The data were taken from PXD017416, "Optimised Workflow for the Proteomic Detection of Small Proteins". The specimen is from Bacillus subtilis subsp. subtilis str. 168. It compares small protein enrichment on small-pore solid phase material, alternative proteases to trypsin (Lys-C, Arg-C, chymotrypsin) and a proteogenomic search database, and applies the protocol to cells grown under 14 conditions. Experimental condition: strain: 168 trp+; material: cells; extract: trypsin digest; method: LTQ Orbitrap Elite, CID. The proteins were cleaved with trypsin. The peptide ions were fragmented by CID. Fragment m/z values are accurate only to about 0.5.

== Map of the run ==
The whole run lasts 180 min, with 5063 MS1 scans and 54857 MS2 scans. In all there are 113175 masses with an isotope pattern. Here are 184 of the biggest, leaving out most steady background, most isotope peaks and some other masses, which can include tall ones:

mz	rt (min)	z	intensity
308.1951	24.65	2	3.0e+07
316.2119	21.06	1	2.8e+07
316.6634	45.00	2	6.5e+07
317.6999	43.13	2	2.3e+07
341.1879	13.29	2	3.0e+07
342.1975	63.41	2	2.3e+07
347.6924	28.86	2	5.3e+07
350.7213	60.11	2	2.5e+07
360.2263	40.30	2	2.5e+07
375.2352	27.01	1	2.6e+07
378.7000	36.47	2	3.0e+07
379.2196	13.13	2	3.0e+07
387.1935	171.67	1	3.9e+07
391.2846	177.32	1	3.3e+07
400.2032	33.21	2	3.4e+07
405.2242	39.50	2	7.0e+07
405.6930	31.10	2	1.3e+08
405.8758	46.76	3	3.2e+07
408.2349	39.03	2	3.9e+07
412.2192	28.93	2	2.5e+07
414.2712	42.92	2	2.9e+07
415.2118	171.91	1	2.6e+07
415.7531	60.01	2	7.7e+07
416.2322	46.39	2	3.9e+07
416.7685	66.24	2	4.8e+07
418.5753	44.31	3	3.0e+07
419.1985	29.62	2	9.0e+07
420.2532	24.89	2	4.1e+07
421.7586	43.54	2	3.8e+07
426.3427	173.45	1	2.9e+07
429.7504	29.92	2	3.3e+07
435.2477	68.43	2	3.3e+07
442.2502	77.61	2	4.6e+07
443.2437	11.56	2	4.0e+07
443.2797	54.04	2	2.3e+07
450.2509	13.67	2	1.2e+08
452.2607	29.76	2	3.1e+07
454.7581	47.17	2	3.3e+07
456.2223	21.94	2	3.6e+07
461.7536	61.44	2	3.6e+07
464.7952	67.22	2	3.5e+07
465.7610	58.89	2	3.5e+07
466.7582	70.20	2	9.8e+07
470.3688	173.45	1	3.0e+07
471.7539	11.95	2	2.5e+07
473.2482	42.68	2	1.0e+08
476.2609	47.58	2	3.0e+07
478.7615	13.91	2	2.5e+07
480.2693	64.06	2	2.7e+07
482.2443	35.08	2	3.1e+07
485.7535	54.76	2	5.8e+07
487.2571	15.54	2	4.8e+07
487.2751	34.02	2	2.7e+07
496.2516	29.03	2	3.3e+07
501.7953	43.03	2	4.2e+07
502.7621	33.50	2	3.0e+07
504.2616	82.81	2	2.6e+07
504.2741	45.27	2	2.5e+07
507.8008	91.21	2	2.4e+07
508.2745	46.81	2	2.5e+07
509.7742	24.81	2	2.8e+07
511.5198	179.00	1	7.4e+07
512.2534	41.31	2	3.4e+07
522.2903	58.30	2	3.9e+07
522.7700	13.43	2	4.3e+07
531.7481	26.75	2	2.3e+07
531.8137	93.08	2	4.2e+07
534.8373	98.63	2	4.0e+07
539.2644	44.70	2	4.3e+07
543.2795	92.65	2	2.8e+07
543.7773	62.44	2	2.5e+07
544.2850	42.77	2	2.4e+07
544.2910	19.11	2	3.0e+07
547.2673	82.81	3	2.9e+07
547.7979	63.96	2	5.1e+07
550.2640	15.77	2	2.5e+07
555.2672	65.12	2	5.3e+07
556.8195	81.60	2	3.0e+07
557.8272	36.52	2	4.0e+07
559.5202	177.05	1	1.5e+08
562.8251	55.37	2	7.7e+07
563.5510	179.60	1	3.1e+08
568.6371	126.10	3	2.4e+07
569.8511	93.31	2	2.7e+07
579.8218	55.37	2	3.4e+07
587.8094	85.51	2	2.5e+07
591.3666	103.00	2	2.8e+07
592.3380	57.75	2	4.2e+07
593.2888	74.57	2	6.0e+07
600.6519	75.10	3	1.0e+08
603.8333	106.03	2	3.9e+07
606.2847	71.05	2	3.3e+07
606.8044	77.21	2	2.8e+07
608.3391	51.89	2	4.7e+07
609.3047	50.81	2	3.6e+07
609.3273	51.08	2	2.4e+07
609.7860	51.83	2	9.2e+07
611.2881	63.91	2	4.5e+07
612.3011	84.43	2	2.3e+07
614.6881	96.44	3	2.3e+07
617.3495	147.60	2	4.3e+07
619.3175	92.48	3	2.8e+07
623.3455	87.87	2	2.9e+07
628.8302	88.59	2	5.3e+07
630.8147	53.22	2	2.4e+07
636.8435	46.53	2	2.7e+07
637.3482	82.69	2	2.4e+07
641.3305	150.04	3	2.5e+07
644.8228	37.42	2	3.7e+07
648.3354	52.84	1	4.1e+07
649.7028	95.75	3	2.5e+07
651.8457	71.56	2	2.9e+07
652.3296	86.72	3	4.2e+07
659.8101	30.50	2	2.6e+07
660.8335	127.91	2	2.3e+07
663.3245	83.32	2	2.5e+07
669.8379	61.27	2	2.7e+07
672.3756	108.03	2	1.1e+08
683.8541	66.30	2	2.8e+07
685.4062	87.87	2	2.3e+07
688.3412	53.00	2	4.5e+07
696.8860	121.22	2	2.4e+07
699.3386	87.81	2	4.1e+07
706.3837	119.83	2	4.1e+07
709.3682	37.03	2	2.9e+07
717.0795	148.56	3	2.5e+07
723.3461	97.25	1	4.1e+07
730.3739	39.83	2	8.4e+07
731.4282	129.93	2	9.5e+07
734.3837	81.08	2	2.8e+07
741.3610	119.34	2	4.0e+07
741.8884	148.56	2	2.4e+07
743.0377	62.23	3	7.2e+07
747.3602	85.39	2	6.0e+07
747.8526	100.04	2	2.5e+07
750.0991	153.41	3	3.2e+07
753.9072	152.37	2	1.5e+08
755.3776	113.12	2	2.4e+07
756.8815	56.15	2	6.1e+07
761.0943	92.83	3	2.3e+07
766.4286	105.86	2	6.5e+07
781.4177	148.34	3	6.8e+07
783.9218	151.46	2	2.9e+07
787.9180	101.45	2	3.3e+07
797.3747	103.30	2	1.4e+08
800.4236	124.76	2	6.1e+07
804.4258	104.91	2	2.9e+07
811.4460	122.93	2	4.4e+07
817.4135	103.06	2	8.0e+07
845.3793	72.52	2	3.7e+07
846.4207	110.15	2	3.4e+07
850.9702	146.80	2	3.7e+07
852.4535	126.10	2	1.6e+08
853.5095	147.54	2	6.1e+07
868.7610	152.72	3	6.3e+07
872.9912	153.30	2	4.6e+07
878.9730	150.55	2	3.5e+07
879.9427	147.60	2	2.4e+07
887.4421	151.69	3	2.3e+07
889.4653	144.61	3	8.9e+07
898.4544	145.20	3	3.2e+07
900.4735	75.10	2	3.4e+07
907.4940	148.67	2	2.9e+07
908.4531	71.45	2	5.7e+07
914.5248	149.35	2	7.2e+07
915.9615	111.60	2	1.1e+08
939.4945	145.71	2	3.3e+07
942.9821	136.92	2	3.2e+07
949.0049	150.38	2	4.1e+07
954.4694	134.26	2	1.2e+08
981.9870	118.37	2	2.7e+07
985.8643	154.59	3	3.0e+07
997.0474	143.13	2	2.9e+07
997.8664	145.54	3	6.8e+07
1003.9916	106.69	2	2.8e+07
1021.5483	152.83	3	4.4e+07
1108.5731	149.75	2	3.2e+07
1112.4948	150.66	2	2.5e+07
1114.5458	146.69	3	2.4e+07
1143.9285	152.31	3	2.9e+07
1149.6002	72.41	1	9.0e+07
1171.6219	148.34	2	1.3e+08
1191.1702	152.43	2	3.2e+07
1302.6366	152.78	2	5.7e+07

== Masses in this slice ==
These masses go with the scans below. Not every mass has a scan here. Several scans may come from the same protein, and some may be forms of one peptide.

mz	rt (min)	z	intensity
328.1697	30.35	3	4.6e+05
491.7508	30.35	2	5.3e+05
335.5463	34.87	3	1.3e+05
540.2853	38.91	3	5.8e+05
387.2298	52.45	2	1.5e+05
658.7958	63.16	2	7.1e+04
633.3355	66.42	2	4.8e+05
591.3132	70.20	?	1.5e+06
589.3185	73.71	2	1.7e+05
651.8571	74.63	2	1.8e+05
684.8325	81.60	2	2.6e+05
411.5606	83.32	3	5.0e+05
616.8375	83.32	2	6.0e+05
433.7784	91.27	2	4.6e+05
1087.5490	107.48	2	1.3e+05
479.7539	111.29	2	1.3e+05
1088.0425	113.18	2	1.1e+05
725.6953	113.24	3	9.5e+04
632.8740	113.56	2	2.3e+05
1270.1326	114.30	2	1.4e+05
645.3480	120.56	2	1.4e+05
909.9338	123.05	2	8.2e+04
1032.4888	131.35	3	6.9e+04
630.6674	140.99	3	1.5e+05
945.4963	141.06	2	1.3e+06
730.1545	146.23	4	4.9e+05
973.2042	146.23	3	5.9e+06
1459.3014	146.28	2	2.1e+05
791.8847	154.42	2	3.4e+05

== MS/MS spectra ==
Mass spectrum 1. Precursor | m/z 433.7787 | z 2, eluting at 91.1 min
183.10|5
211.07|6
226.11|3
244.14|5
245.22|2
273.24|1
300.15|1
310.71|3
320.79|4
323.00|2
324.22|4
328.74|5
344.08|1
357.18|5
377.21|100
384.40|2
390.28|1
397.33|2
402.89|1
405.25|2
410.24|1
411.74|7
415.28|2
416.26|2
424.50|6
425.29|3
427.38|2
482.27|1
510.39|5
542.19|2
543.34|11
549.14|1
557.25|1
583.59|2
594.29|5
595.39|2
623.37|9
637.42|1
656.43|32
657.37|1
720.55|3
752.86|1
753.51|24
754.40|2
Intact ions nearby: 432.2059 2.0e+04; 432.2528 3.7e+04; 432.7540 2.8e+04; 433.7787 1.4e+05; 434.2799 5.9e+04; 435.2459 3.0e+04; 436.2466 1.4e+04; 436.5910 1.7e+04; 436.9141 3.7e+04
Best candidate: LPLWLPK
Reliability: 85%
Other candidates: LPLWIPK, probability 15%
The I/L forms fit the peaks equally well.
From: Threonine--tRNA ligase 1 (thrS, P18255) (or a close relative)
Annotated peaks under the best match:
183.10,a2
211.07,b2
226.11,y2-H2O
244.14,y2
324.22,b3
328.74,y5²⁺
357.18,y3
377.21,y6²⁺
510.39,b4
543.34,y4
623.37,b5
656.43,y5
657.37,y5 isotope
720.55,b6
753.51,y6
754.40,y6 isotope

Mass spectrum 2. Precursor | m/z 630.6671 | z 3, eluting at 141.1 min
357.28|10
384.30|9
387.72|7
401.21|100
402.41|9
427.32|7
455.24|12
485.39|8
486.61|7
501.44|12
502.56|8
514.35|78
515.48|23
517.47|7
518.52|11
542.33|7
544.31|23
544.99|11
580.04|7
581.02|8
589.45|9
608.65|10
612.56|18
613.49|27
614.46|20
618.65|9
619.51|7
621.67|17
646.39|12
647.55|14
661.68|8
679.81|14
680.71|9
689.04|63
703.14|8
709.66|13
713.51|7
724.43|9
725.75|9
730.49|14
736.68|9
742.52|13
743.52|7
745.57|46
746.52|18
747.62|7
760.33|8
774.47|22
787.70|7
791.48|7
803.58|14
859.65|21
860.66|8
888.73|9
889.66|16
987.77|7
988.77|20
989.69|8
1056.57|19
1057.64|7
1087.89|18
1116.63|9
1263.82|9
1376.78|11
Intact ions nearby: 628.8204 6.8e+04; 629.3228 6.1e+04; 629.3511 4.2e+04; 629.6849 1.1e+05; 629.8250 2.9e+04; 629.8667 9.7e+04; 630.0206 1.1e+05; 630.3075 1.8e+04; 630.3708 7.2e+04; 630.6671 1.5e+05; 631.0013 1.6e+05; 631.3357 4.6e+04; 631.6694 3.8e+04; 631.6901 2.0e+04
Best candidate: EETLSTVQLDFLLPER
Reliability: 99%
From: Threonine--tRNA ligase 1 (thrS, P18255)
Annotated peaks:
384.30,y3-NH3
387.72,y6²⁺
401.21,y3
402.41,y3 isotope
455.24,b4-H2O
501.44,b9²⁺
514.35,y4
515.48,y4 isotope
542.33,b5-H2O
689.04,b12²⁺
709.66,y12²⁺
736.68,b13-H2O²⁺
745.57,b13²⁺
760.33,b7
774.47,y6
889.66,y7
1116.63,b10
1263.82,b11
1376.78,b12

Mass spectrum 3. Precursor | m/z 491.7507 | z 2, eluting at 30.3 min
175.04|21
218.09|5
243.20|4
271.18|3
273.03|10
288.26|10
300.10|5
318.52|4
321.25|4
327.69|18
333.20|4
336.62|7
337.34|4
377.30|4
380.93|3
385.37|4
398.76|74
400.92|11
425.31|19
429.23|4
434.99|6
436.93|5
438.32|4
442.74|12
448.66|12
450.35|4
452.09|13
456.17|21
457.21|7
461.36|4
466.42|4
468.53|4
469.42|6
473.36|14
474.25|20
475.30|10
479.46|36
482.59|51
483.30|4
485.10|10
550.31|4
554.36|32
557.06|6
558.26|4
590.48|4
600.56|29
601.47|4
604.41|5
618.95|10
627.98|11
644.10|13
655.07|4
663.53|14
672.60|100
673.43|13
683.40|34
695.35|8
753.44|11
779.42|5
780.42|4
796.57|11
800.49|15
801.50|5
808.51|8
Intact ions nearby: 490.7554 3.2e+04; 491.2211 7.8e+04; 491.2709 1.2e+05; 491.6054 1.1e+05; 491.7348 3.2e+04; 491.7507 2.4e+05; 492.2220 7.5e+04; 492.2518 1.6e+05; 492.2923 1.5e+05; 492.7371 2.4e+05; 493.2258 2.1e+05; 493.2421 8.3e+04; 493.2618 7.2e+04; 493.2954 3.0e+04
Best candidate: ADLEEHLR
Reliability: 99%
From: Threonine--tRNA ligase 1 (thrS, P18255)
Annotated peaks:
175.04,y1
271.18,y2-NH3
288.26,y2
398.76,y6²⁺
425.31,y3
429.23,b4
482.59,prec-H2O²⁺
554.36,y4
683.40,y5
695.35,b6
779.42,y6-NH3
796.57,y6
808.51,b7

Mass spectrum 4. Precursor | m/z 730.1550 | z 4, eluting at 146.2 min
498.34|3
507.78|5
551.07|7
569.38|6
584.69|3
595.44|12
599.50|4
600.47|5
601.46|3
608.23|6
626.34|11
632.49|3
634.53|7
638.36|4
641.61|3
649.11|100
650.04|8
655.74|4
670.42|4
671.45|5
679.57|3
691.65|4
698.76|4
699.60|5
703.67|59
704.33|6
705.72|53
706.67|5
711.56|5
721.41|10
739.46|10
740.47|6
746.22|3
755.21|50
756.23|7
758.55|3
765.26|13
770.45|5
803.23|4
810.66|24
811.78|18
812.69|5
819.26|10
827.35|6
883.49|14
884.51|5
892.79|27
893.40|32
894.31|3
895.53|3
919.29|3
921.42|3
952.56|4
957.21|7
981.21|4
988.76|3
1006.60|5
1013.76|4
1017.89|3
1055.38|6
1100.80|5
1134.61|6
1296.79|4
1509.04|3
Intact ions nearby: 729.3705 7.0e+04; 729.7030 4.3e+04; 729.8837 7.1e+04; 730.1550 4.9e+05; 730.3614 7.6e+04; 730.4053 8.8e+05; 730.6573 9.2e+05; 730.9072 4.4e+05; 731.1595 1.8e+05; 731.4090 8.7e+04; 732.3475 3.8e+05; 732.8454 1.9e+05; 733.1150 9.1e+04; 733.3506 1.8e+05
Best candidate: GALPTWLAPVQFQVIPVSPAVHLDYAK
Reliability: 99%
From: Threonine--tRNA ligase 1 (thrS, P18255)
Annotated peaks:
595.44,y16³⁺
626.34,b6
649.11,y12²⁺
703.67,y19³⁺
705.72,y13²⁺ or b13²⁺
721.41,b7-H2O or y20-H2O³⁺
739.46,b7
740.47,b7 isotope
755.21,y14²⁺ or b14²⁺
810.66,b8 or y15-NH3²⁺
819.26,y15²⁺
883.49,y16-H2O²⁺
892.79,y16²⁺
1006.60,b10
1013.76,y9
1100.80,y10
1134.61,b11
1296.79,y12

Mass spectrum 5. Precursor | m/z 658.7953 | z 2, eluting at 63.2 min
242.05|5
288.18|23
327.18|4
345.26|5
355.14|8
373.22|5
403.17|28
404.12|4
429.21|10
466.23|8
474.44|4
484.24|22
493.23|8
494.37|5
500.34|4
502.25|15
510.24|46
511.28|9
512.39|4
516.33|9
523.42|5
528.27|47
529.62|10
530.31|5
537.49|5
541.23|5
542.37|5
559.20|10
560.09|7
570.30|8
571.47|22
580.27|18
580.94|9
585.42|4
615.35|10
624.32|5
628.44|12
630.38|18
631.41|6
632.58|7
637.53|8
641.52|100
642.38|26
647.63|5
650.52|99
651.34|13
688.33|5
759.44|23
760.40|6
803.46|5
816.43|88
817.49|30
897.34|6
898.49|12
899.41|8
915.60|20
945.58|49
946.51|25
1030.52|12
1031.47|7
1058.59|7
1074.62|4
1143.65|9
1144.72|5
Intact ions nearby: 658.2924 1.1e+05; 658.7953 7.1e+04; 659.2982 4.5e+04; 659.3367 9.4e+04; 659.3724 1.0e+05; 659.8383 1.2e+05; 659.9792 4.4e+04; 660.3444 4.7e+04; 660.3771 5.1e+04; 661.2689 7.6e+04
Best candidate: none found

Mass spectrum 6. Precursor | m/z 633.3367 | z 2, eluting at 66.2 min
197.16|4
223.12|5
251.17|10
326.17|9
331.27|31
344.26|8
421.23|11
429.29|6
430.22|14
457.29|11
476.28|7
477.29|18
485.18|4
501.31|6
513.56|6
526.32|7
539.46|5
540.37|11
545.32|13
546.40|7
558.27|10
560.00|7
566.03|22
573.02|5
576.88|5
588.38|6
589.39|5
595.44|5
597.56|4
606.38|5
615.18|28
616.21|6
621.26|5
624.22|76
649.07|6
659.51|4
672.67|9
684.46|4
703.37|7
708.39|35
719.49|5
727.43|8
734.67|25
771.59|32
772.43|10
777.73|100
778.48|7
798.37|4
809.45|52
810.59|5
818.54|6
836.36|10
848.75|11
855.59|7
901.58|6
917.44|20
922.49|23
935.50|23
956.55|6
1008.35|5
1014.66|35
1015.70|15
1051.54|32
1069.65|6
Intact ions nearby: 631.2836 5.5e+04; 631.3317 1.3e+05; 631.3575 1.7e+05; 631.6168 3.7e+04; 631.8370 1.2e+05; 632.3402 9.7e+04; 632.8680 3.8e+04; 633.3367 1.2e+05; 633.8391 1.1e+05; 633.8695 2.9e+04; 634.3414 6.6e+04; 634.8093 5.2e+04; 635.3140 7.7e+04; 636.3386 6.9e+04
Best candidate: LTELTYDVPSK
Reliability: 99%
From: Diacylglycerol kinase (dagK, O31502)
Annotated peaks:
197.16,b2-H2O
326.17,b3-H2O
331.27,y3
344.26,b3
429.29,a4
430.22,y4
457.29,b4
526.32,y9²⁺
540.37,b5-H2O
545.32,y5
558.27,b5
576.88,y10²⁺
624.22,prec-H2O²⁺
703.37,b6-H2O
708.39,y6
809.45,y7
810.59,y7 isotope
818.54,b7-H2O
836.36,b7
917.44,b8-H2O
922.49,y8
935.50,b8
1051.54,y9

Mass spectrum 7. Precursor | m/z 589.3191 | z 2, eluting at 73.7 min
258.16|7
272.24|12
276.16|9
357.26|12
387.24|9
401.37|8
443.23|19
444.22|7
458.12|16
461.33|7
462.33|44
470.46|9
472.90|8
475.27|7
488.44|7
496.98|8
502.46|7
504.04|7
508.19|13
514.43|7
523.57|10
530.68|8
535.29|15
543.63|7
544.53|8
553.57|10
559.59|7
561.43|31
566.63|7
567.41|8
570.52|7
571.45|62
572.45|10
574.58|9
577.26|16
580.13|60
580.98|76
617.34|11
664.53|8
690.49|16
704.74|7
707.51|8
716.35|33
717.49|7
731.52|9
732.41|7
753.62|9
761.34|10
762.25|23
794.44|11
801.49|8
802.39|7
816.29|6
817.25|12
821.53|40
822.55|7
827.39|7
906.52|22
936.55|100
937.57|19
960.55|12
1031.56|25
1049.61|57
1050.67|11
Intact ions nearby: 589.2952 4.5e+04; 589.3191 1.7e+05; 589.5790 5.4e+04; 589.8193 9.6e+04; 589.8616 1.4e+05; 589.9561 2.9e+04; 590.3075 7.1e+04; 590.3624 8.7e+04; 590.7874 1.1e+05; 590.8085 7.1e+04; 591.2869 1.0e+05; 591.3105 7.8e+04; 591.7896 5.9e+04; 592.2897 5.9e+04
Best candidate: KIDMEVPFAK
Reliability: 99%
From: CheY-P phosphatase CheC (cheC, P40403)
Annotated peaks:
357.26,b3
462.33,y4
470.46,b4-H2O
488.44,b4
561.43,y5
580.13,prec-H2O²⁺
617.34,b5
690.49,y6
716.35,b6
717.49,b6 isotope
821.53,y7
822.55,y7 isotope
936.55,y8
937.57,y8 isotope
960.55,b8
1031.56,b9
1049.61,y9
1050.67,y9 isotope

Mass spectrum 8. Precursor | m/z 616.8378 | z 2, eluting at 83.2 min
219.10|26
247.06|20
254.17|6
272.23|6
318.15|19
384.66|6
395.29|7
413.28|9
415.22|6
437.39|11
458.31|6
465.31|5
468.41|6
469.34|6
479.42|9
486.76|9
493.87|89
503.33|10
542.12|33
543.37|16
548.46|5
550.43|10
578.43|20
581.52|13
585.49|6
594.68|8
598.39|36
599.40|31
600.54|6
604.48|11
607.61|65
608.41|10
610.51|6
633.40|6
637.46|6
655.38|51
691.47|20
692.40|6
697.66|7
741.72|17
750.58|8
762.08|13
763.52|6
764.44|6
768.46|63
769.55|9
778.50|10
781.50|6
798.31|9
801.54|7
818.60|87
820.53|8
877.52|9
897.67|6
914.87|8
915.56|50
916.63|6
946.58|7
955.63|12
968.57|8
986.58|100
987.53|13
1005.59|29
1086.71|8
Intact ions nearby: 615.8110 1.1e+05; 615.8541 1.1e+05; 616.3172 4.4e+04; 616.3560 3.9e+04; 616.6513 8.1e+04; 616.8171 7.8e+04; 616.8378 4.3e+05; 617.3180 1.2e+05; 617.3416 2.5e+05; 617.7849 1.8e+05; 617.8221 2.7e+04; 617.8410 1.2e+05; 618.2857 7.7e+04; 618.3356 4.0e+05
Best candidate: FVAFLIEEHK
Reliability: 99%
From: Threonine--tRNA ligase 1 (thrS, P18255)
Annotated peaks:
219.10,a2
247.06,b2
318.15,b3
384.66,y6²⁺
395.29,y3-H2O
413.28,y3
437.39,a4
458.31,y7²⁺
465.31,b4
493.87,y8²⁺
542.12,y4
543.37,y9²⁺
578.43,b5
607.61,prec-H2O²⁺
637.46,y5-H2O
655.38,y5
691.47,b6
692.40,b6 isotope
768.46,y6
769.55,y6 isotope
820.53,b7
897.67,y7-H2O
915.56,y7
916.63,y7 isotope
968.57,y8-H2O
986.58,y8
987.53,y8 isotope
1086.71,b9

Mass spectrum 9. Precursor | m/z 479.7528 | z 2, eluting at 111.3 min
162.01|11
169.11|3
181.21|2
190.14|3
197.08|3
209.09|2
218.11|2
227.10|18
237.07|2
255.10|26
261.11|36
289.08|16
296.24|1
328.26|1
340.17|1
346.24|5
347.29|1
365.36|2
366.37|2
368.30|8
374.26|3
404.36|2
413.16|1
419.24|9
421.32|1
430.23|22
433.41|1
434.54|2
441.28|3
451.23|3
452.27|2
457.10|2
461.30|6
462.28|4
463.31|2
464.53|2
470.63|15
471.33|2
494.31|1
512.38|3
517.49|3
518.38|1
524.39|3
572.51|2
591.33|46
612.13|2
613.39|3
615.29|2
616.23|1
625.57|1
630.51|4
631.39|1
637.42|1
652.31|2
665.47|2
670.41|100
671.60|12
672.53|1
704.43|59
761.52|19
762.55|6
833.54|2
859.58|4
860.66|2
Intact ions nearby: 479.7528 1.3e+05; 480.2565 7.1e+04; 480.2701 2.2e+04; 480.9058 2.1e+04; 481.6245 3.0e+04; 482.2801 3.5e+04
Best candidate: (+26)-VYGTAFFK
Reliability: 50%
From: Threonine--tRNA ligase 1 (thrS, P18255), if the peptide is right
Annotated peaks:
261.11,a2
289.08,b2
346.24,b3
419.24,a4
430.23,b4-NH3
441.28,y3
470.63,prec-H2O²⁺
512.38,y4
613.39,y5
665.47,b6
670.41,y6
671.60,y6 isotope

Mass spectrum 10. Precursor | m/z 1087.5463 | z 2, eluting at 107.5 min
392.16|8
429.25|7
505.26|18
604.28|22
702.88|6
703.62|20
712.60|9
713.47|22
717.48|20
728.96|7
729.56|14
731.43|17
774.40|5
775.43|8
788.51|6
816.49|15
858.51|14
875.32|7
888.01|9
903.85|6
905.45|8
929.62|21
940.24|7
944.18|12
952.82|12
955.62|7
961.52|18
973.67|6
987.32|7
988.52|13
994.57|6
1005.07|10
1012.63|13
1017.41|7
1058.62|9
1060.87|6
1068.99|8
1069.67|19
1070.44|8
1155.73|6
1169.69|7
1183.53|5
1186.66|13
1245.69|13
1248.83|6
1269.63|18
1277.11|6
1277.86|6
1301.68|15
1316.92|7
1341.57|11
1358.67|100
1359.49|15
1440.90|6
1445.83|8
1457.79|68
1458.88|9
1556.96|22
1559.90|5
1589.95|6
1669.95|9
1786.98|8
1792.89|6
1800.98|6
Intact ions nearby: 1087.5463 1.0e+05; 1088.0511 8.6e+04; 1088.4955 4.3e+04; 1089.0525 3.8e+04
Best candidate: IPYMLVVGDQEAENGAVNVR
Reliability: 99%
From: Threonine--tRNA ligase 1 (thrS, P18255)
Annotated peaks:
505.26,b4
717.48,b6
729.56,y7 or y14²⁺
788.51,a7
816.49,b7
858.51,y8
929.62,y9
973.67,y18-H2O²⁺
988.52,b9
1058.62,y10
1169.69,y11-NH3
1186.66,y11
1245.69,b11
1301.68,y12
1341.57,y13-NH3
1358.67,y13
1359.49,y13 isotope
1445.83,b13
1457.79,y14
1458.88,y14 isotope
1556.96,y15
1559.90,b14
1669.95,y16
1786.98,b17
1800.98,y17

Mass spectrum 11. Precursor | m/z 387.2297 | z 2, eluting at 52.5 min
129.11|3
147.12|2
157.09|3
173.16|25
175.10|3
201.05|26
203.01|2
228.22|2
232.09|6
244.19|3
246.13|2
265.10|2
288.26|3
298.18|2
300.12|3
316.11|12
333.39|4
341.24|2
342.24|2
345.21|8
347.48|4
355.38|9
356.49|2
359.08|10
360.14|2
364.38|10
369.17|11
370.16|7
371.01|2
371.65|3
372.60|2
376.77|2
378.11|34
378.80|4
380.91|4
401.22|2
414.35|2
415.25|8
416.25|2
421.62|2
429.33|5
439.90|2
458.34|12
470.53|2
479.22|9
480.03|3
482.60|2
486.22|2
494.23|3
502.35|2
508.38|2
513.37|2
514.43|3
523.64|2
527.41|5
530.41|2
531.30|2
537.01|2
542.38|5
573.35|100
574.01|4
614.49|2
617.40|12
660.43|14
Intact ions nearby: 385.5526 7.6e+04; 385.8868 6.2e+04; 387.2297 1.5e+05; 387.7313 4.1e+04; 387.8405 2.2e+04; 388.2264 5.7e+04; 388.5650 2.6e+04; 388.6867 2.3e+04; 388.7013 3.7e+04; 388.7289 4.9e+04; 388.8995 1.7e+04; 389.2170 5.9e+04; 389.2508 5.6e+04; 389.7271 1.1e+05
Best candidate: ISDLLGR
Reliability: 50%
Other candidates: LSDILGR, probability 50%
The I/L forms fit the peaks equally well.
From: SPbeta prophage-derived recombinase-like protein YomM (yomM, O31971) (or a close relative)
Annotated peaks under the best match:
157.09,y1-H2O
173.16,a2
175.10,y1
201.05,b2
232.09,y2
288.26,a3
298.18,b3-H2O
316.11,b3
345.21,y3
378.11,prec-H2O²⁺
429.33,b4
458.34,y4
542.38,b5
573.35,y5
660.43,y6

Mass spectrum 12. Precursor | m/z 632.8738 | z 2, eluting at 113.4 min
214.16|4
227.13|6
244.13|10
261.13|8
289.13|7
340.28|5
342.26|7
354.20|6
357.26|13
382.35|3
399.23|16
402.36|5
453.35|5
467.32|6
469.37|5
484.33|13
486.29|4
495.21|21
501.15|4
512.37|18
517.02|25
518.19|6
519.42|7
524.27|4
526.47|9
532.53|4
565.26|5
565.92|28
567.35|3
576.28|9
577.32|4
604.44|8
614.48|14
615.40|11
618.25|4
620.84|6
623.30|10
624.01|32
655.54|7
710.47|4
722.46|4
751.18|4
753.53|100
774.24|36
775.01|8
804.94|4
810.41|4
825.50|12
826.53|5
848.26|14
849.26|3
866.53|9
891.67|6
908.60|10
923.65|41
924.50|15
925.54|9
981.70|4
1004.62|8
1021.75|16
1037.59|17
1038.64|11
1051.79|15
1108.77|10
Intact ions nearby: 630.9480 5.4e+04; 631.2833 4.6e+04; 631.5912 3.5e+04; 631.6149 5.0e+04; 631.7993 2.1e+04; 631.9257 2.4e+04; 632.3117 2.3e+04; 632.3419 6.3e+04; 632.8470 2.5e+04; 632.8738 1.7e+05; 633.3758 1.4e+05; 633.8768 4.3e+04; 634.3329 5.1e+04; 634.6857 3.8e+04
Compared with scan 1, the neutral mass is about 398.19 Da heavier. Shared peaks include that scan's y2, y3 and y6. Moved by the same mass: scan 1's b3 to 722.46 (b7 here), b4 to 908.60 (b8 here), b5 to 1021.75 (b9 here).
Best candidate: (cam)-VGQGLPLWLPK
Reliability: 80%
From: Threonine--tRNA ligase 1 (thrS, P18255), if the peptide is right
Annotated peaks:
214.16,b2
227.13,y2-NH3
244.13,y2
340.28,y3-NH3
342.26,b3
357.26,y3
382.35,b4-NH3
399.23,b4
484.33,a5
512.37,b5
526.47,y9²⁺ or y4-NH3
624.01,prec-H2O²⁺
722.46,b7
753.53,y6
866.53,y7
891.67,b8-NH3
908.60,b8
923.65,y8
924.50,y8 isotope
1004.62,b9-NH3
1021.75,b9
1051.79,y9
1108.77,y10

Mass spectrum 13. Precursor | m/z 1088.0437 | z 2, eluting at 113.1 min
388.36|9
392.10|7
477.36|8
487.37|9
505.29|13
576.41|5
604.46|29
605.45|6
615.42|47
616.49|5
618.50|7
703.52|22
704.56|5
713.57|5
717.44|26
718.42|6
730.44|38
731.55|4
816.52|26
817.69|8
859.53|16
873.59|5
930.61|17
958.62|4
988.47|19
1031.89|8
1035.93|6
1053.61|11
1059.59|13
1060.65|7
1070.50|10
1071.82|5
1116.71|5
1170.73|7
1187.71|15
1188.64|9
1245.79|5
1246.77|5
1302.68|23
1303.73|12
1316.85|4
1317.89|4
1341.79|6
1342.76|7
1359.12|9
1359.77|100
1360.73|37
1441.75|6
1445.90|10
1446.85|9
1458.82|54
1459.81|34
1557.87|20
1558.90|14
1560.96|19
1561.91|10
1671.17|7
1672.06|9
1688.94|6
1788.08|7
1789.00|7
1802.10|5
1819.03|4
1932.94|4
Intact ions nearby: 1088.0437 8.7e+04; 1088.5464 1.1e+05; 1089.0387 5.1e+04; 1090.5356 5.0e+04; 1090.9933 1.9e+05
Compared with scan 10, this peptide measures about 0.99 Da heavier. The peaks in common include that scan's b4, b6, b7, b9, b11 and b13.
Best candidate: IPYMLVVGDQEAEN(deam)GAVNVR
Reliability: 98%
From: Threonine--tRNA ligase 1 (thrS, P18255)
Annotated peaks:
388.36,y3
477.36,a4
487.37,y4 or b4-H2O
505.29,b4
615.42,y6
616.49,y6 isotope
618.50,b5
713.57,y7-NH3
717.44,b6
718.42,b6 isotope
730.44,y7
731.55,y7 isotope
816.52,b7
817.69,b7 isotope
859.53,y8
873.59,b8
930.61,y9
988.47,b9
1059.59,y10
1060.65,y10 isotope
1116.71,b10
1170.73,y11-NH3
1187.71,y11
1188.64,y11 isotope
1245.79,b11
1246.77,b11 isotope
1302.68,y12
1303.73,y12 isotope
1316.85,b12
1317.89,b12 isotope
1341.79,y13-H2O
1342.76,y13-NH3
1359.77,y13
1360.73,y13 isotope
1441.75,y14-NH3
1445.90,b13
1446.85,b13 isotope
1458.82,y14
1459.81,y14 isotope
1557.87,y15
1558.90,y15 isotope
1560.96,b14
1561.91,b14 isotope
1688.94,b16
1788.08,b17
1789.00,b17 isotope
1802.10,y17

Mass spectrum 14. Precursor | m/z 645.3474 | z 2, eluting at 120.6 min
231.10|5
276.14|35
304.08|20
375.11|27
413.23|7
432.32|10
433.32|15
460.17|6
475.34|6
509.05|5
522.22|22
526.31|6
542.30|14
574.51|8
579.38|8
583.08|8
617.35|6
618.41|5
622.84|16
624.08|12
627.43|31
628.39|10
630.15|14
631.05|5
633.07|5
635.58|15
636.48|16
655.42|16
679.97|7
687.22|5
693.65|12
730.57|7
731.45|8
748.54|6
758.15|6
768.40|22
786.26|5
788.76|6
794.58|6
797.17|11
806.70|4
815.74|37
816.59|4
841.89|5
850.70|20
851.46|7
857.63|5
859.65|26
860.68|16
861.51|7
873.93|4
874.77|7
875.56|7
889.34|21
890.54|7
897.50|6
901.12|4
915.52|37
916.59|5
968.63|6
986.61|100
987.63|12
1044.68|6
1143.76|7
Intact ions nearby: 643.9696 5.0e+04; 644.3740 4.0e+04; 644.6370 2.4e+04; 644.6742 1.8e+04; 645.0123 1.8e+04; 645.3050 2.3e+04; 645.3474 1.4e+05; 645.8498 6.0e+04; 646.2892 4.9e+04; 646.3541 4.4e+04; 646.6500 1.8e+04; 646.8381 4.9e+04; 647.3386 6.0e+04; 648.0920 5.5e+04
Compared with scan 8, the neutral mass is about 57.02 Da heavier. The peaks in common include that scan's y3, y4, y5, y6, y7 and y8. Moved by the same mass: that scan's b2 to 304.08, b3 to 375.11, b4 to 522.22, b6 to 748.54, b9 to 1143.76.
Best candidate: (cam)-FVAFLIEEHK
Reliability: 60%
From: Threonine--tRNA ligase 1 (thrS, P18255), if the peptide is right
Annotated peaks:
276.14,a2
304.08,b2
375.11,b3
413.23,y3
522.22,b4
542.30,y4
617.35,b5-H2O
636.48,prec-H2O²⁺
655.42,y5
730.57,b6-H2O
748.54,b6
768.40,y6
859.65,b7-H2O
860.68,b7-H2O isotope
897.50,y7-H2O
915.52,y7
916.59,y7 isotope
968.63,y8-H2O
986.61,y8
987.63,y8 isotope
1143.76,b9

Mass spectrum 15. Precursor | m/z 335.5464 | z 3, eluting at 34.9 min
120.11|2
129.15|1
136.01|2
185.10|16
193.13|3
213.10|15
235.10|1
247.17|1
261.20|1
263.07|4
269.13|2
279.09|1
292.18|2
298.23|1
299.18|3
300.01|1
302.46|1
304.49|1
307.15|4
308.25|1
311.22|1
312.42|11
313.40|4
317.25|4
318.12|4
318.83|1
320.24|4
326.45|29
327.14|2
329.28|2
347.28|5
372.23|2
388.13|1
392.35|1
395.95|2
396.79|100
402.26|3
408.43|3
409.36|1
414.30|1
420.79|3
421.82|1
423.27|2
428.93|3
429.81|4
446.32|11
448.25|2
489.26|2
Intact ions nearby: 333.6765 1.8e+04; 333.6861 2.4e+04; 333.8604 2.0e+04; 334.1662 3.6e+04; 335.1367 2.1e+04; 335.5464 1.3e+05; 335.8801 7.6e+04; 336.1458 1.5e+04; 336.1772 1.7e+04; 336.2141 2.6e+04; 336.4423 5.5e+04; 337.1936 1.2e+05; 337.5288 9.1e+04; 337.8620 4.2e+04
Best candidate: unknown

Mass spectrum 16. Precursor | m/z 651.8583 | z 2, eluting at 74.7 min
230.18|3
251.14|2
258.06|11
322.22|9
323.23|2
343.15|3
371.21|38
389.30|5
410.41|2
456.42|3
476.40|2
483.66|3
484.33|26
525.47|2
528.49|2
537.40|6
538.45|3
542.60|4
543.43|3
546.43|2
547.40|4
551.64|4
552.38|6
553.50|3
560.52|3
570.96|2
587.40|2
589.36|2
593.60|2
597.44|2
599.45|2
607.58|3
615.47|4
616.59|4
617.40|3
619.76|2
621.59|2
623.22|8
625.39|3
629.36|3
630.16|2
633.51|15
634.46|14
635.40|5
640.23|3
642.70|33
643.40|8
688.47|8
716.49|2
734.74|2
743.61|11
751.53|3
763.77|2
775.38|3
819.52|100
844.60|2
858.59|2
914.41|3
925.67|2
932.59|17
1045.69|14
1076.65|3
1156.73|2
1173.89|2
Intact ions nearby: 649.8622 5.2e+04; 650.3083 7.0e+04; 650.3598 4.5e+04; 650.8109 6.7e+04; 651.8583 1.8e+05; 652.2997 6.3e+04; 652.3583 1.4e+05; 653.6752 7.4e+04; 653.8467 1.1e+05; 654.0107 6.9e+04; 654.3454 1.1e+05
Best candidate: (cam)-AELLPVAYNQK
Reliability: 70%
From: Putative NAD(P)H nitroreductase YodC (yodC, P81102), if the peptide is right
Annotated peaks:
230.18,a2
258.06,b2
371.21,b3
389.30,y3
410.41,y7²⁺
456.42,a4
484.33,b4
552.38,y4
553.50,y4 isotope
642.70,prec-H2O²⁺
751.53,b7
819.52,y7
932.59,y8
1045.69,y9

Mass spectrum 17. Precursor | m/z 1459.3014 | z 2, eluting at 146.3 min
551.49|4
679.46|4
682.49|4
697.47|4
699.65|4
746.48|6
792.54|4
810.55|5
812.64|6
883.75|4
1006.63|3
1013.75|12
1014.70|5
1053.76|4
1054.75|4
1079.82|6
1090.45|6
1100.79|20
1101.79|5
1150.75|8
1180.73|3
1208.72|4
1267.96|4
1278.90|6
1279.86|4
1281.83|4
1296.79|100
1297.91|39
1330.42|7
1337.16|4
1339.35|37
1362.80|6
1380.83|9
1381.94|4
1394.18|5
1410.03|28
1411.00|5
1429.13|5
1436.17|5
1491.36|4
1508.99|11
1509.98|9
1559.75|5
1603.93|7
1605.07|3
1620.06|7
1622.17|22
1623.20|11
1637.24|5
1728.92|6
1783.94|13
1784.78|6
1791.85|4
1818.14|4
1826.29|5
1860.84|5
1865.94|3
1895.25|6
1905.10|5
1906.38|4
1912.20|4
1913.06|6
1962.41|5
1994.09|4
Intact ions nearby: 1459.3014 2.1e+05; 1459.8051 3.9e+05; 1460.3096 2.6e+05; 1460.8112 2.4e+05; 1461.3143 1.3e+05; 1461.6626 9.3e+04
Same neutral mass as scan 4, at another charge and at about the same time. Recurring here: scan 4's b10, y9, y10 and y12.
Best candidate: GALPTWLAPVQFQVIPVSPAVHLDYAK
Reliability: 90%
From: Threonine--tRNA ligase 1 (thrS, P18255)
Annotated peaks:
746.48,y6
792.54,b8-H2O
810.55,b8
1006.63,b10
1013.75,y9
1014.70,y9 isotope
1090.45,y20²⁺
1100.79,y10
1101.79,y10 isotope
1278.90,y12-H2O
1281.83,b12
1296.79,y12
1297.91,y12 isotope
1410.03,y13 or b13
1508.99,y14 or b14
1603.93,b15-H2O
1620.06,y15-NH3
1622.17,b15
1623.20,b15 isotope
1637.24,y15
1783.94,y16
1784.78,y16 isotope
1818.14,b17
1895.25,y17-NH3
1905.10,b18
1912.20,y17

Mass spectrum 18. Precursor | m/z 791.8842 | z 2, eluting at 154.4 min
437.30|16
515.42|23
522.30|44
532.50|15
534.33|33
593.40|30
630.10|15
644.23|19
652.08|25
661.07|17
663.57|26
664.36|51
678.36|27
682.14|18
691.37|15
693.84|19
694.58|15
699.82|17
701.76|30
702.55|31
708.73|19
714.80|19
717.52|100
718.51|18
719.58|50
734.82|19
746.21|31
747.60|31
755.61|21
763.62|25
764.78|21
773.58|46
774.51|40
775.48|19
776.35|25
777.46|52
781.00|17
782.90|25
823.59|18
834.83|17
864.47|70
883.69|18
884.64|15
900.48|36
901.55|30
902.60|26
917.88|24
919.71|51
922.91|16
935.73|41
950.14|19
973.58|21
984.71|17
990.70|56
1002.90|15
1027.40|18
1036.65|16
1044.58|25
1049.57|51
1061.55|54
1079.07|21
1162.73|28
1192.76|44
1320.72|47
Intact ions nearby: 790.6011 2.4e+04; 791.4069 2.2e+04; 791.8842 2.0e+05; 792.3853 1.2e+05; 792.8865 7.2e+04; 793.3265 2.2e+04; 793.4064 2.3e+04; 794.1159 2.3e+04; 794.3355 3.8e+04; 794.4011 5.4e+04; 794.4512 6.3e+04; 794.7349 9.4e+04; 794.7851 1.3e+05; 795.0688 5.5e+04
Best candidate: DSAFLNASLAAMQLM
Reliability: 99%
From: Putative NAD(P)H nitroreductase YodC (yodC, P81102)
Annotated peaks:
522.30,y4
534.33,b5
593.40,y5
664.36,y6
719.58,b7
777.46,y7
782.90,prec-H2O²⁺
864.47,y8
919.71,b9
935.73,y9
973.58,b10-NH3
990.70,b10
1044.58,b11-NH3
1049.57,y10
1061.55,b11
1162.73,y11
1192.76,b12
1320.72,b13

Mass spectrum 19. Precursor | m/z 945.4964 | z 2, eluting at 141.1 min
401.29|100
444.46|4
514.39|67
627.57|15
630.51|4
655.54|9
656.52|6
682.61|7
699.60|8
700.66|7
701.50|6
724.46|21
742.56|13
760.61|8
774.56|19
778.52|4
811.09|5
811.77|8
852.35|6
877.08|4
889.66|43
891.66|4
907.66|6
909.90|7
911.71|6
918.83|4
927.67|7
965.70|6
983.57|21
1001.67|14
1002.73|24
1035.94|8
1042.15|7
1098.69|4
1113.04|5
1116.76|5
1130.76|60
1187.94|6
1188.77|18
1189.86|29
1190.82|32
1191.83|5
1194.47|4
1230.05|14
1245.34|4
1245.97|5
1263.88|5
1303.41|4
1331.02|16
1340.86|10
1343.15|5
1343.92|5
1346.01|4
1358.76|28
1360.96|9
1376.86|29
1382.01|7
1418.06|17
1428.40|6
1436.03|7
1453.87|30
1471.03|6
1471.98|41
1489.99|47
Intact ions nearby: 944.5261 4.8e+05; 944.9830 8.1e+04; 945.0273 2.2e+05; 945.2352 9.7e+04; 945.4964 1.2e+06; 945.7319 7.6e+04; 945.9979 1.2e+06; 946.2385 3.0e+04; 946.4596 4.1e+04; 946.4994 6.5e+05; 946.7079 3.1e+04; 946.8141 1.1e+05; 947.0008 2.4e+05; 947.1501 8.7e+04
Same neutral mass as scan 2, at another charge and at about the same time. Shared peaks include scan 2's b7, b10, b11, b12, y3, y4, y6 and y7.
Best candidate: EETLSTVQLDFLLPER
Reliability: 99%
From: Threonine--tRNA ligase 1 (thrS, P18255)
Annotated peaks:
401.29,y3
514.39,y4
627.57,y5
742.56,b7-H2O
760.61,b7
774.56,y6
889.66,y7
983.57,b9-H2O
1001.67,b9
1002.73,y8
1098.69,b10-H2O
1116.76,b10
1130.76,y9
1263.88,b11
1331.02,y11
1358.76,b12-H2O
1376.86,b12
1418.06,y12
1471.98,b13-H2O
1489.99,b13

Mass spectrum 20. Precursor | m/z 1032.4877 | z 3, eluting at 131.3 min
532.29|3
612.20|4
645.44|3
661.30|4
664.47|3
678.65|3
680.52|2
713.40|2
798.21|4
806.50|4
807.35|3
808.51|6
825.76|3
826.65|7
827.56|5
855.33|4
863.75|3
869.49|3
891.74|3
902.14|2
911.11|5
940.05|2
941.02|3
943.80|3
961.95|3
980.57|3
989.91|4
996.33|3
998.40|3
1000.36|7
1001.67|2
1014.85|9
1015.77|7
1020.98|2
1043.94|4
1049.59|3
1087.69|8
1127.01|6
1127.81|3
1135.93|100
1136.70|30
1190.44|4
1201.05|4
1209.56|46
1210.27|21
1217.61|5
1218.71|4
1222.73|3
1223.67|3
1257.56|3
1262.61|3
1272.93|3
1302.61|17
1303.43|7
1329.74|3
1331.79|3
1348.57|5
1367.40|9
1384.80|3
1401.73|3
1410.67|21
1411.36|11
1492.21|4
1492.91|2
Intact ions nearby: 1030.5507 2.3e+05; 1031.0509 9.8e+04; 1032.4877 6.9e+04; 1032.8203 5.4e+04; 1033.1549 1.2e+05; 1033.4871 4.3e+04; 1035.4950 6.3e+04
Best candidate: IYSEWFPSSNYEQIEGPEILWNEHK
Reliability: 75%
From: Uncharacterized HTH-type transcriptional regulator YdeE (ydeE, P96662), if the peptide is right
Annotated peaks:
713.40,y5
1014.85,b17²⁺
1135.93,y19²⁺ or b19²⁺
1209.56,y20²⁺
1222.73,y10
1302.61,y21²⁺

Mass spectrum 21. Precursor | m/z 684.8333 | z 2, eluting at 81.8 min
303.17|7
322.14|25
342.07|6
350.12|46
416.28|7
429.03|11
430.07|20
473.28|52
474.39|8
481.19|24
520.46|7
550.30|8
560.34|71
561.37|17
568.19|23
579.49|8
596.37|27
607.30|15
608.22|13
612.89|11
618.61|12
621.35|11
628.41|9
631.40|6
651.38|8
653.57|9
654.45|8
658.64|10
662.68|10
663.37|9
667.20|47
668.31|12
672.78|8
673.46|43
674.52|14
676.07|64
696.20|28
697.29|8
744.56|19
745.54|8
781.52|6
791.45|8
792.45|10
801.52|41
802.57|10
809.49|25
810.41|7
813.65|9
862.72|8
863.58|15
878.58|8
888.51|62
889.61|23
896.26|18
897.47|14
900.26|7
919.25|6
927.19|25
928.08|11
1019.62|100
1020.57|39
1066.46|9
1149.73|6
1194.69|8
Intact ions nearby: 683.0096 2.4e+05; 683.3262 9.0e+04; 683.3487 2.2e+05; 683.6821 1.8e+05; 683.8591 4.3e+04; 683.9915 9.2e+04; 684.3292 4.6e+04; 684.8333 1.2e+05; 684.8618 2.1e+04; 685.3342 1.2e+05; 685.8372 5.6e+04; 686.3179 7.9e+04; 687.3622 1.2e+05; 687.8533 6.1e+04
Best candidate: (cam)-YEMSGALSGLQR
Reliability: 65%
Other candidates: YE(cam)MSGALSGLQR, probability 5%
These differ only in where the modification sits.
From: Threonine--tRNA ligase 1 (thrS, P18255), if the peptide is right
Annotated peaks under the best match:
303.17,y2
322.14,a2
350.12,b2
416.28,y3
473.28,y4
474.39,y4 isotope
481.19,b3
550.30,b4-H2O
560.34,y5
561.37,y5 isotope
568.19,b4
607.30,b5-H2O
673.46,y6
674.52,y6 isotope
676.07,prec-H2O²⁺
696.20,b6
697.29,b6 isotope
744.56,y7
745.54,y7 isotope
791.45,b7-H2O
801.52,y8
802.57,y8 isotope
809.49,b7
810.41,b7 isotope
888.51,y9
889.61,y9 isotope
896.26,b8
1019.62,y10
1020.57,y10 isotope
1066.46,b10
1194.69,b11

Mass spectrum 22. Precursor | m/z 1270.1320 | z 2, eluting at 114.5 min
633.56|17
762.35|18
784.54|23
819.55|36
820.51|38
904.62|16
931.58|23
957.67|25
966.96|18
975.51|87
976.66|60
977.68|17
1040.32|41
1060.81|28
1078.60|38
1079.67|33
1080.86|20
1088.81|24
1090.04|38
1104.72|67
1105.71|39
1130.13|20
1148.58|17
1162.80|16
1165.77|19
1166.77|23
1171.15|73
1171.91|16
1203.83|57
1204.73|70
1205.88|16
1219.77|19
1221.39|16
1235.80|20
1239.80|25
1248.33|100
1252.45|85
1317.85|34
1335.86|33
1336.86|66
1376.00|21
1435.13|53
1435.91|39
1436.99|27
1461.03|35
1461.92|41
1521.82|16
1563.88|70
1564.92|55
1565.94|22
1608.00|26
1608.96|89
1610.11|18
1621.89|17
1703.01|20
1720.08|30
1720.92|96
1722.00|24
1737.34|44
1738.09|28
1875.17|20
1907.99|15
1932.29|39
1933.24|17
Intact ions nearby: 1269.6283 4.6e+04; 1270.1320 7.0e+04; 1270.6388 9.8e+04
Best candidate: no peptide assigned

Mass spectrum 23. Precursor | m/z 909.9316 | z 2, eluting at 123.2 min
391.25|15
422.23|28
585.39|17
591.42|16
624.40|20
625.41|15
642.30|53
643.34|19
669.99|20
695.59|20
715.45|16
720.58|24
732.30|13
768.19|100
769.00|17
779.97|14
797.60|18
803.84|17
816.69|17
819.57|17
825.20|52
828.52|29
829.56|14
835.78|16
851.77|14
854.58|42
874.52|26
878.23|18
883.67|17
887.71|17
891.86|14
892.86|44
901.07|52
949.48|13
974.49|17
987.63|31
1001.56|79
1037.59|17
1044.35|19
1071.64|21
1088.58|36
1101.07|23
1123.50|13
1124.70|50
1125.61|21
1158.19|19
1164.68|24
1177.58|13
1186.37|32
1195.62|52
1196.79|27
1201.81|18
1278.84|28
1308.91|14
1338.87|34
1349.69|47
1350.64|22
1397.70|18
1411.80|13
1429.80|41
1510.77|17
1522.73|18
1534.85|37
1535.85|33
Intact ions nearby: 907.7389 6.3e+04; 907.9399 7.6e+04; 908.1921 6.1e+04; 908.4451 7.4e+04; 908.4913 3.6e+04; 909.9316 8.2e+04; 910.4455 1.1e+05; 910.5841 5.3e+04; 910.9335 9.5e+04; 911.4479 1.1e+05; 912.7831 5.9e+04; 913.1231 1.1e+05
Best candidate: GINPEIASMWESLDEK
Reliability: 99%
From: Uncharacterized HTH-type transcriptional regulator YdeE (ydeE, P96662)
Annotated peaks:
391.25,y3
591.42,y5
624.40,b6
695.59,b7
720.58,y6
768.19,y13²⁺
825.20,y14²⁺
901.07,prec-H2O²⁺
1037.59,y8
1124.70,y9
1125.61,y9 isotope
1177.58,y10-H2O
1195.62,y10
1196.79,y10 isotope
1308.91,y11
1411.80,b13-NH3
1534.85,y13
1535.85,y13 isotope

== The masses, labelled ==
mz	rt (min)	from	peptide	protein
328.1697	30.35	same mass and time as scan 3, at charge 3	ADLEEHLR	thrS
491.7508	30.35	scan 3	ADLEEHLR	thrS
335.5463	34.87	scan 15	unknown	-
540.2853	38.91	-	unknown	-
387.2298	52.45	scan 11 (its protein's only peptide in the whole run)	ISDLLGR (I or L uncertain)	yomM (or a close relative) (rests on one peptide)
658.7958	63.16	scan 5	unknown	-
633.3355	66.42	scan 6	LTELTYDVPSK	dagK
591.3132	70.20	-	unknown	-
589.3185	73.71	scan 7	KIDMEVPFAK	cheC
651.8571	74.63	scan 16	(cam)-AELLPVAYNQK (uncertain)	yodC, if the peptide is right
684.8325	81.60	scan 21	(cam)-YEMSGALSGLQR (uncertain)	thrS, if the peptide is right
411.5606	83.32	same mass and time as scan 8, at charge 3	FVAFLIEEHK	thrS
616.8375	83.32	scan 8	FVAFLIEEHK	thrS
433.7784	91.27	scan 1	LPLWLPK	thrS (or a close relative)
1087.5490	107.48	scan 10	IPYMLVVGDQEAENGAVNVR	thrS
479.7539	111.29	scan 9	(+26)-VYGTAFFK (uncertain)	thrS, if the peptide is right
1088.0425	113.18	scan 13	IPYMLVVGDQEAEN(deam)GAVNVR	thrS
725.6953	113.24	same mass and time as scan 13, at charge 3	IPYMLVVGDQEAEN(deam)GAVNVR	thrS
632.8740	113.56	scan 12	(cam)-VGQGLPLWLPK (uncertain)	thrS, if the peptide is right
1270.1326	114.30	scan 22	unknown	-
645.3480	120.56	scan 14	(cam)-FVAFLIEEHK (uncertain)	thrS, if the peptide is right
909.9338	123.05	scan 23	GINPEIASMWESLDEK	ydeE
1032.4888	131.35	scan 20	IYSEWFPSSNYEQIEGPEILWNEHK (uncertain)	ydeE, if the peptide is right
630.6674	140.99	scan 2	EETLSTVQLDFLLPER	thrS
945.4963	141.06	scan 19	EETLSTVQLDFLLPER	thrS
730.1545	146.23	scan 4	GALPTWLAPVQFQVIPVSPAVHLDYAK	thrS
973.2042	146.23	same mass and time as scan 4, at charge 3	GALPTWLAPVQFQVIPVSPAVHLDYAK	thrS
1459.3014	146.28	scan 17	GALPTWLAPVQFQVIPVSPAVHLDYAK	thrS
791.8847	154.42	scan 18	DSAFLNASLAAMQLM	yodC

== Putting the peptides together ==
- Scans 1, 2, 3, 4, 8, 10, 13, 17 and 19: 6 peptides of Threonine--tRNA ligase 1 (thrS, P18255). These scans cover residues 229-236, 266-272, 485-500, 529-565 and 599-618 of its 643 residues. 1 of the peptides could also come from a close relative. Scans 9, 12, 14 and 21 may belong here too.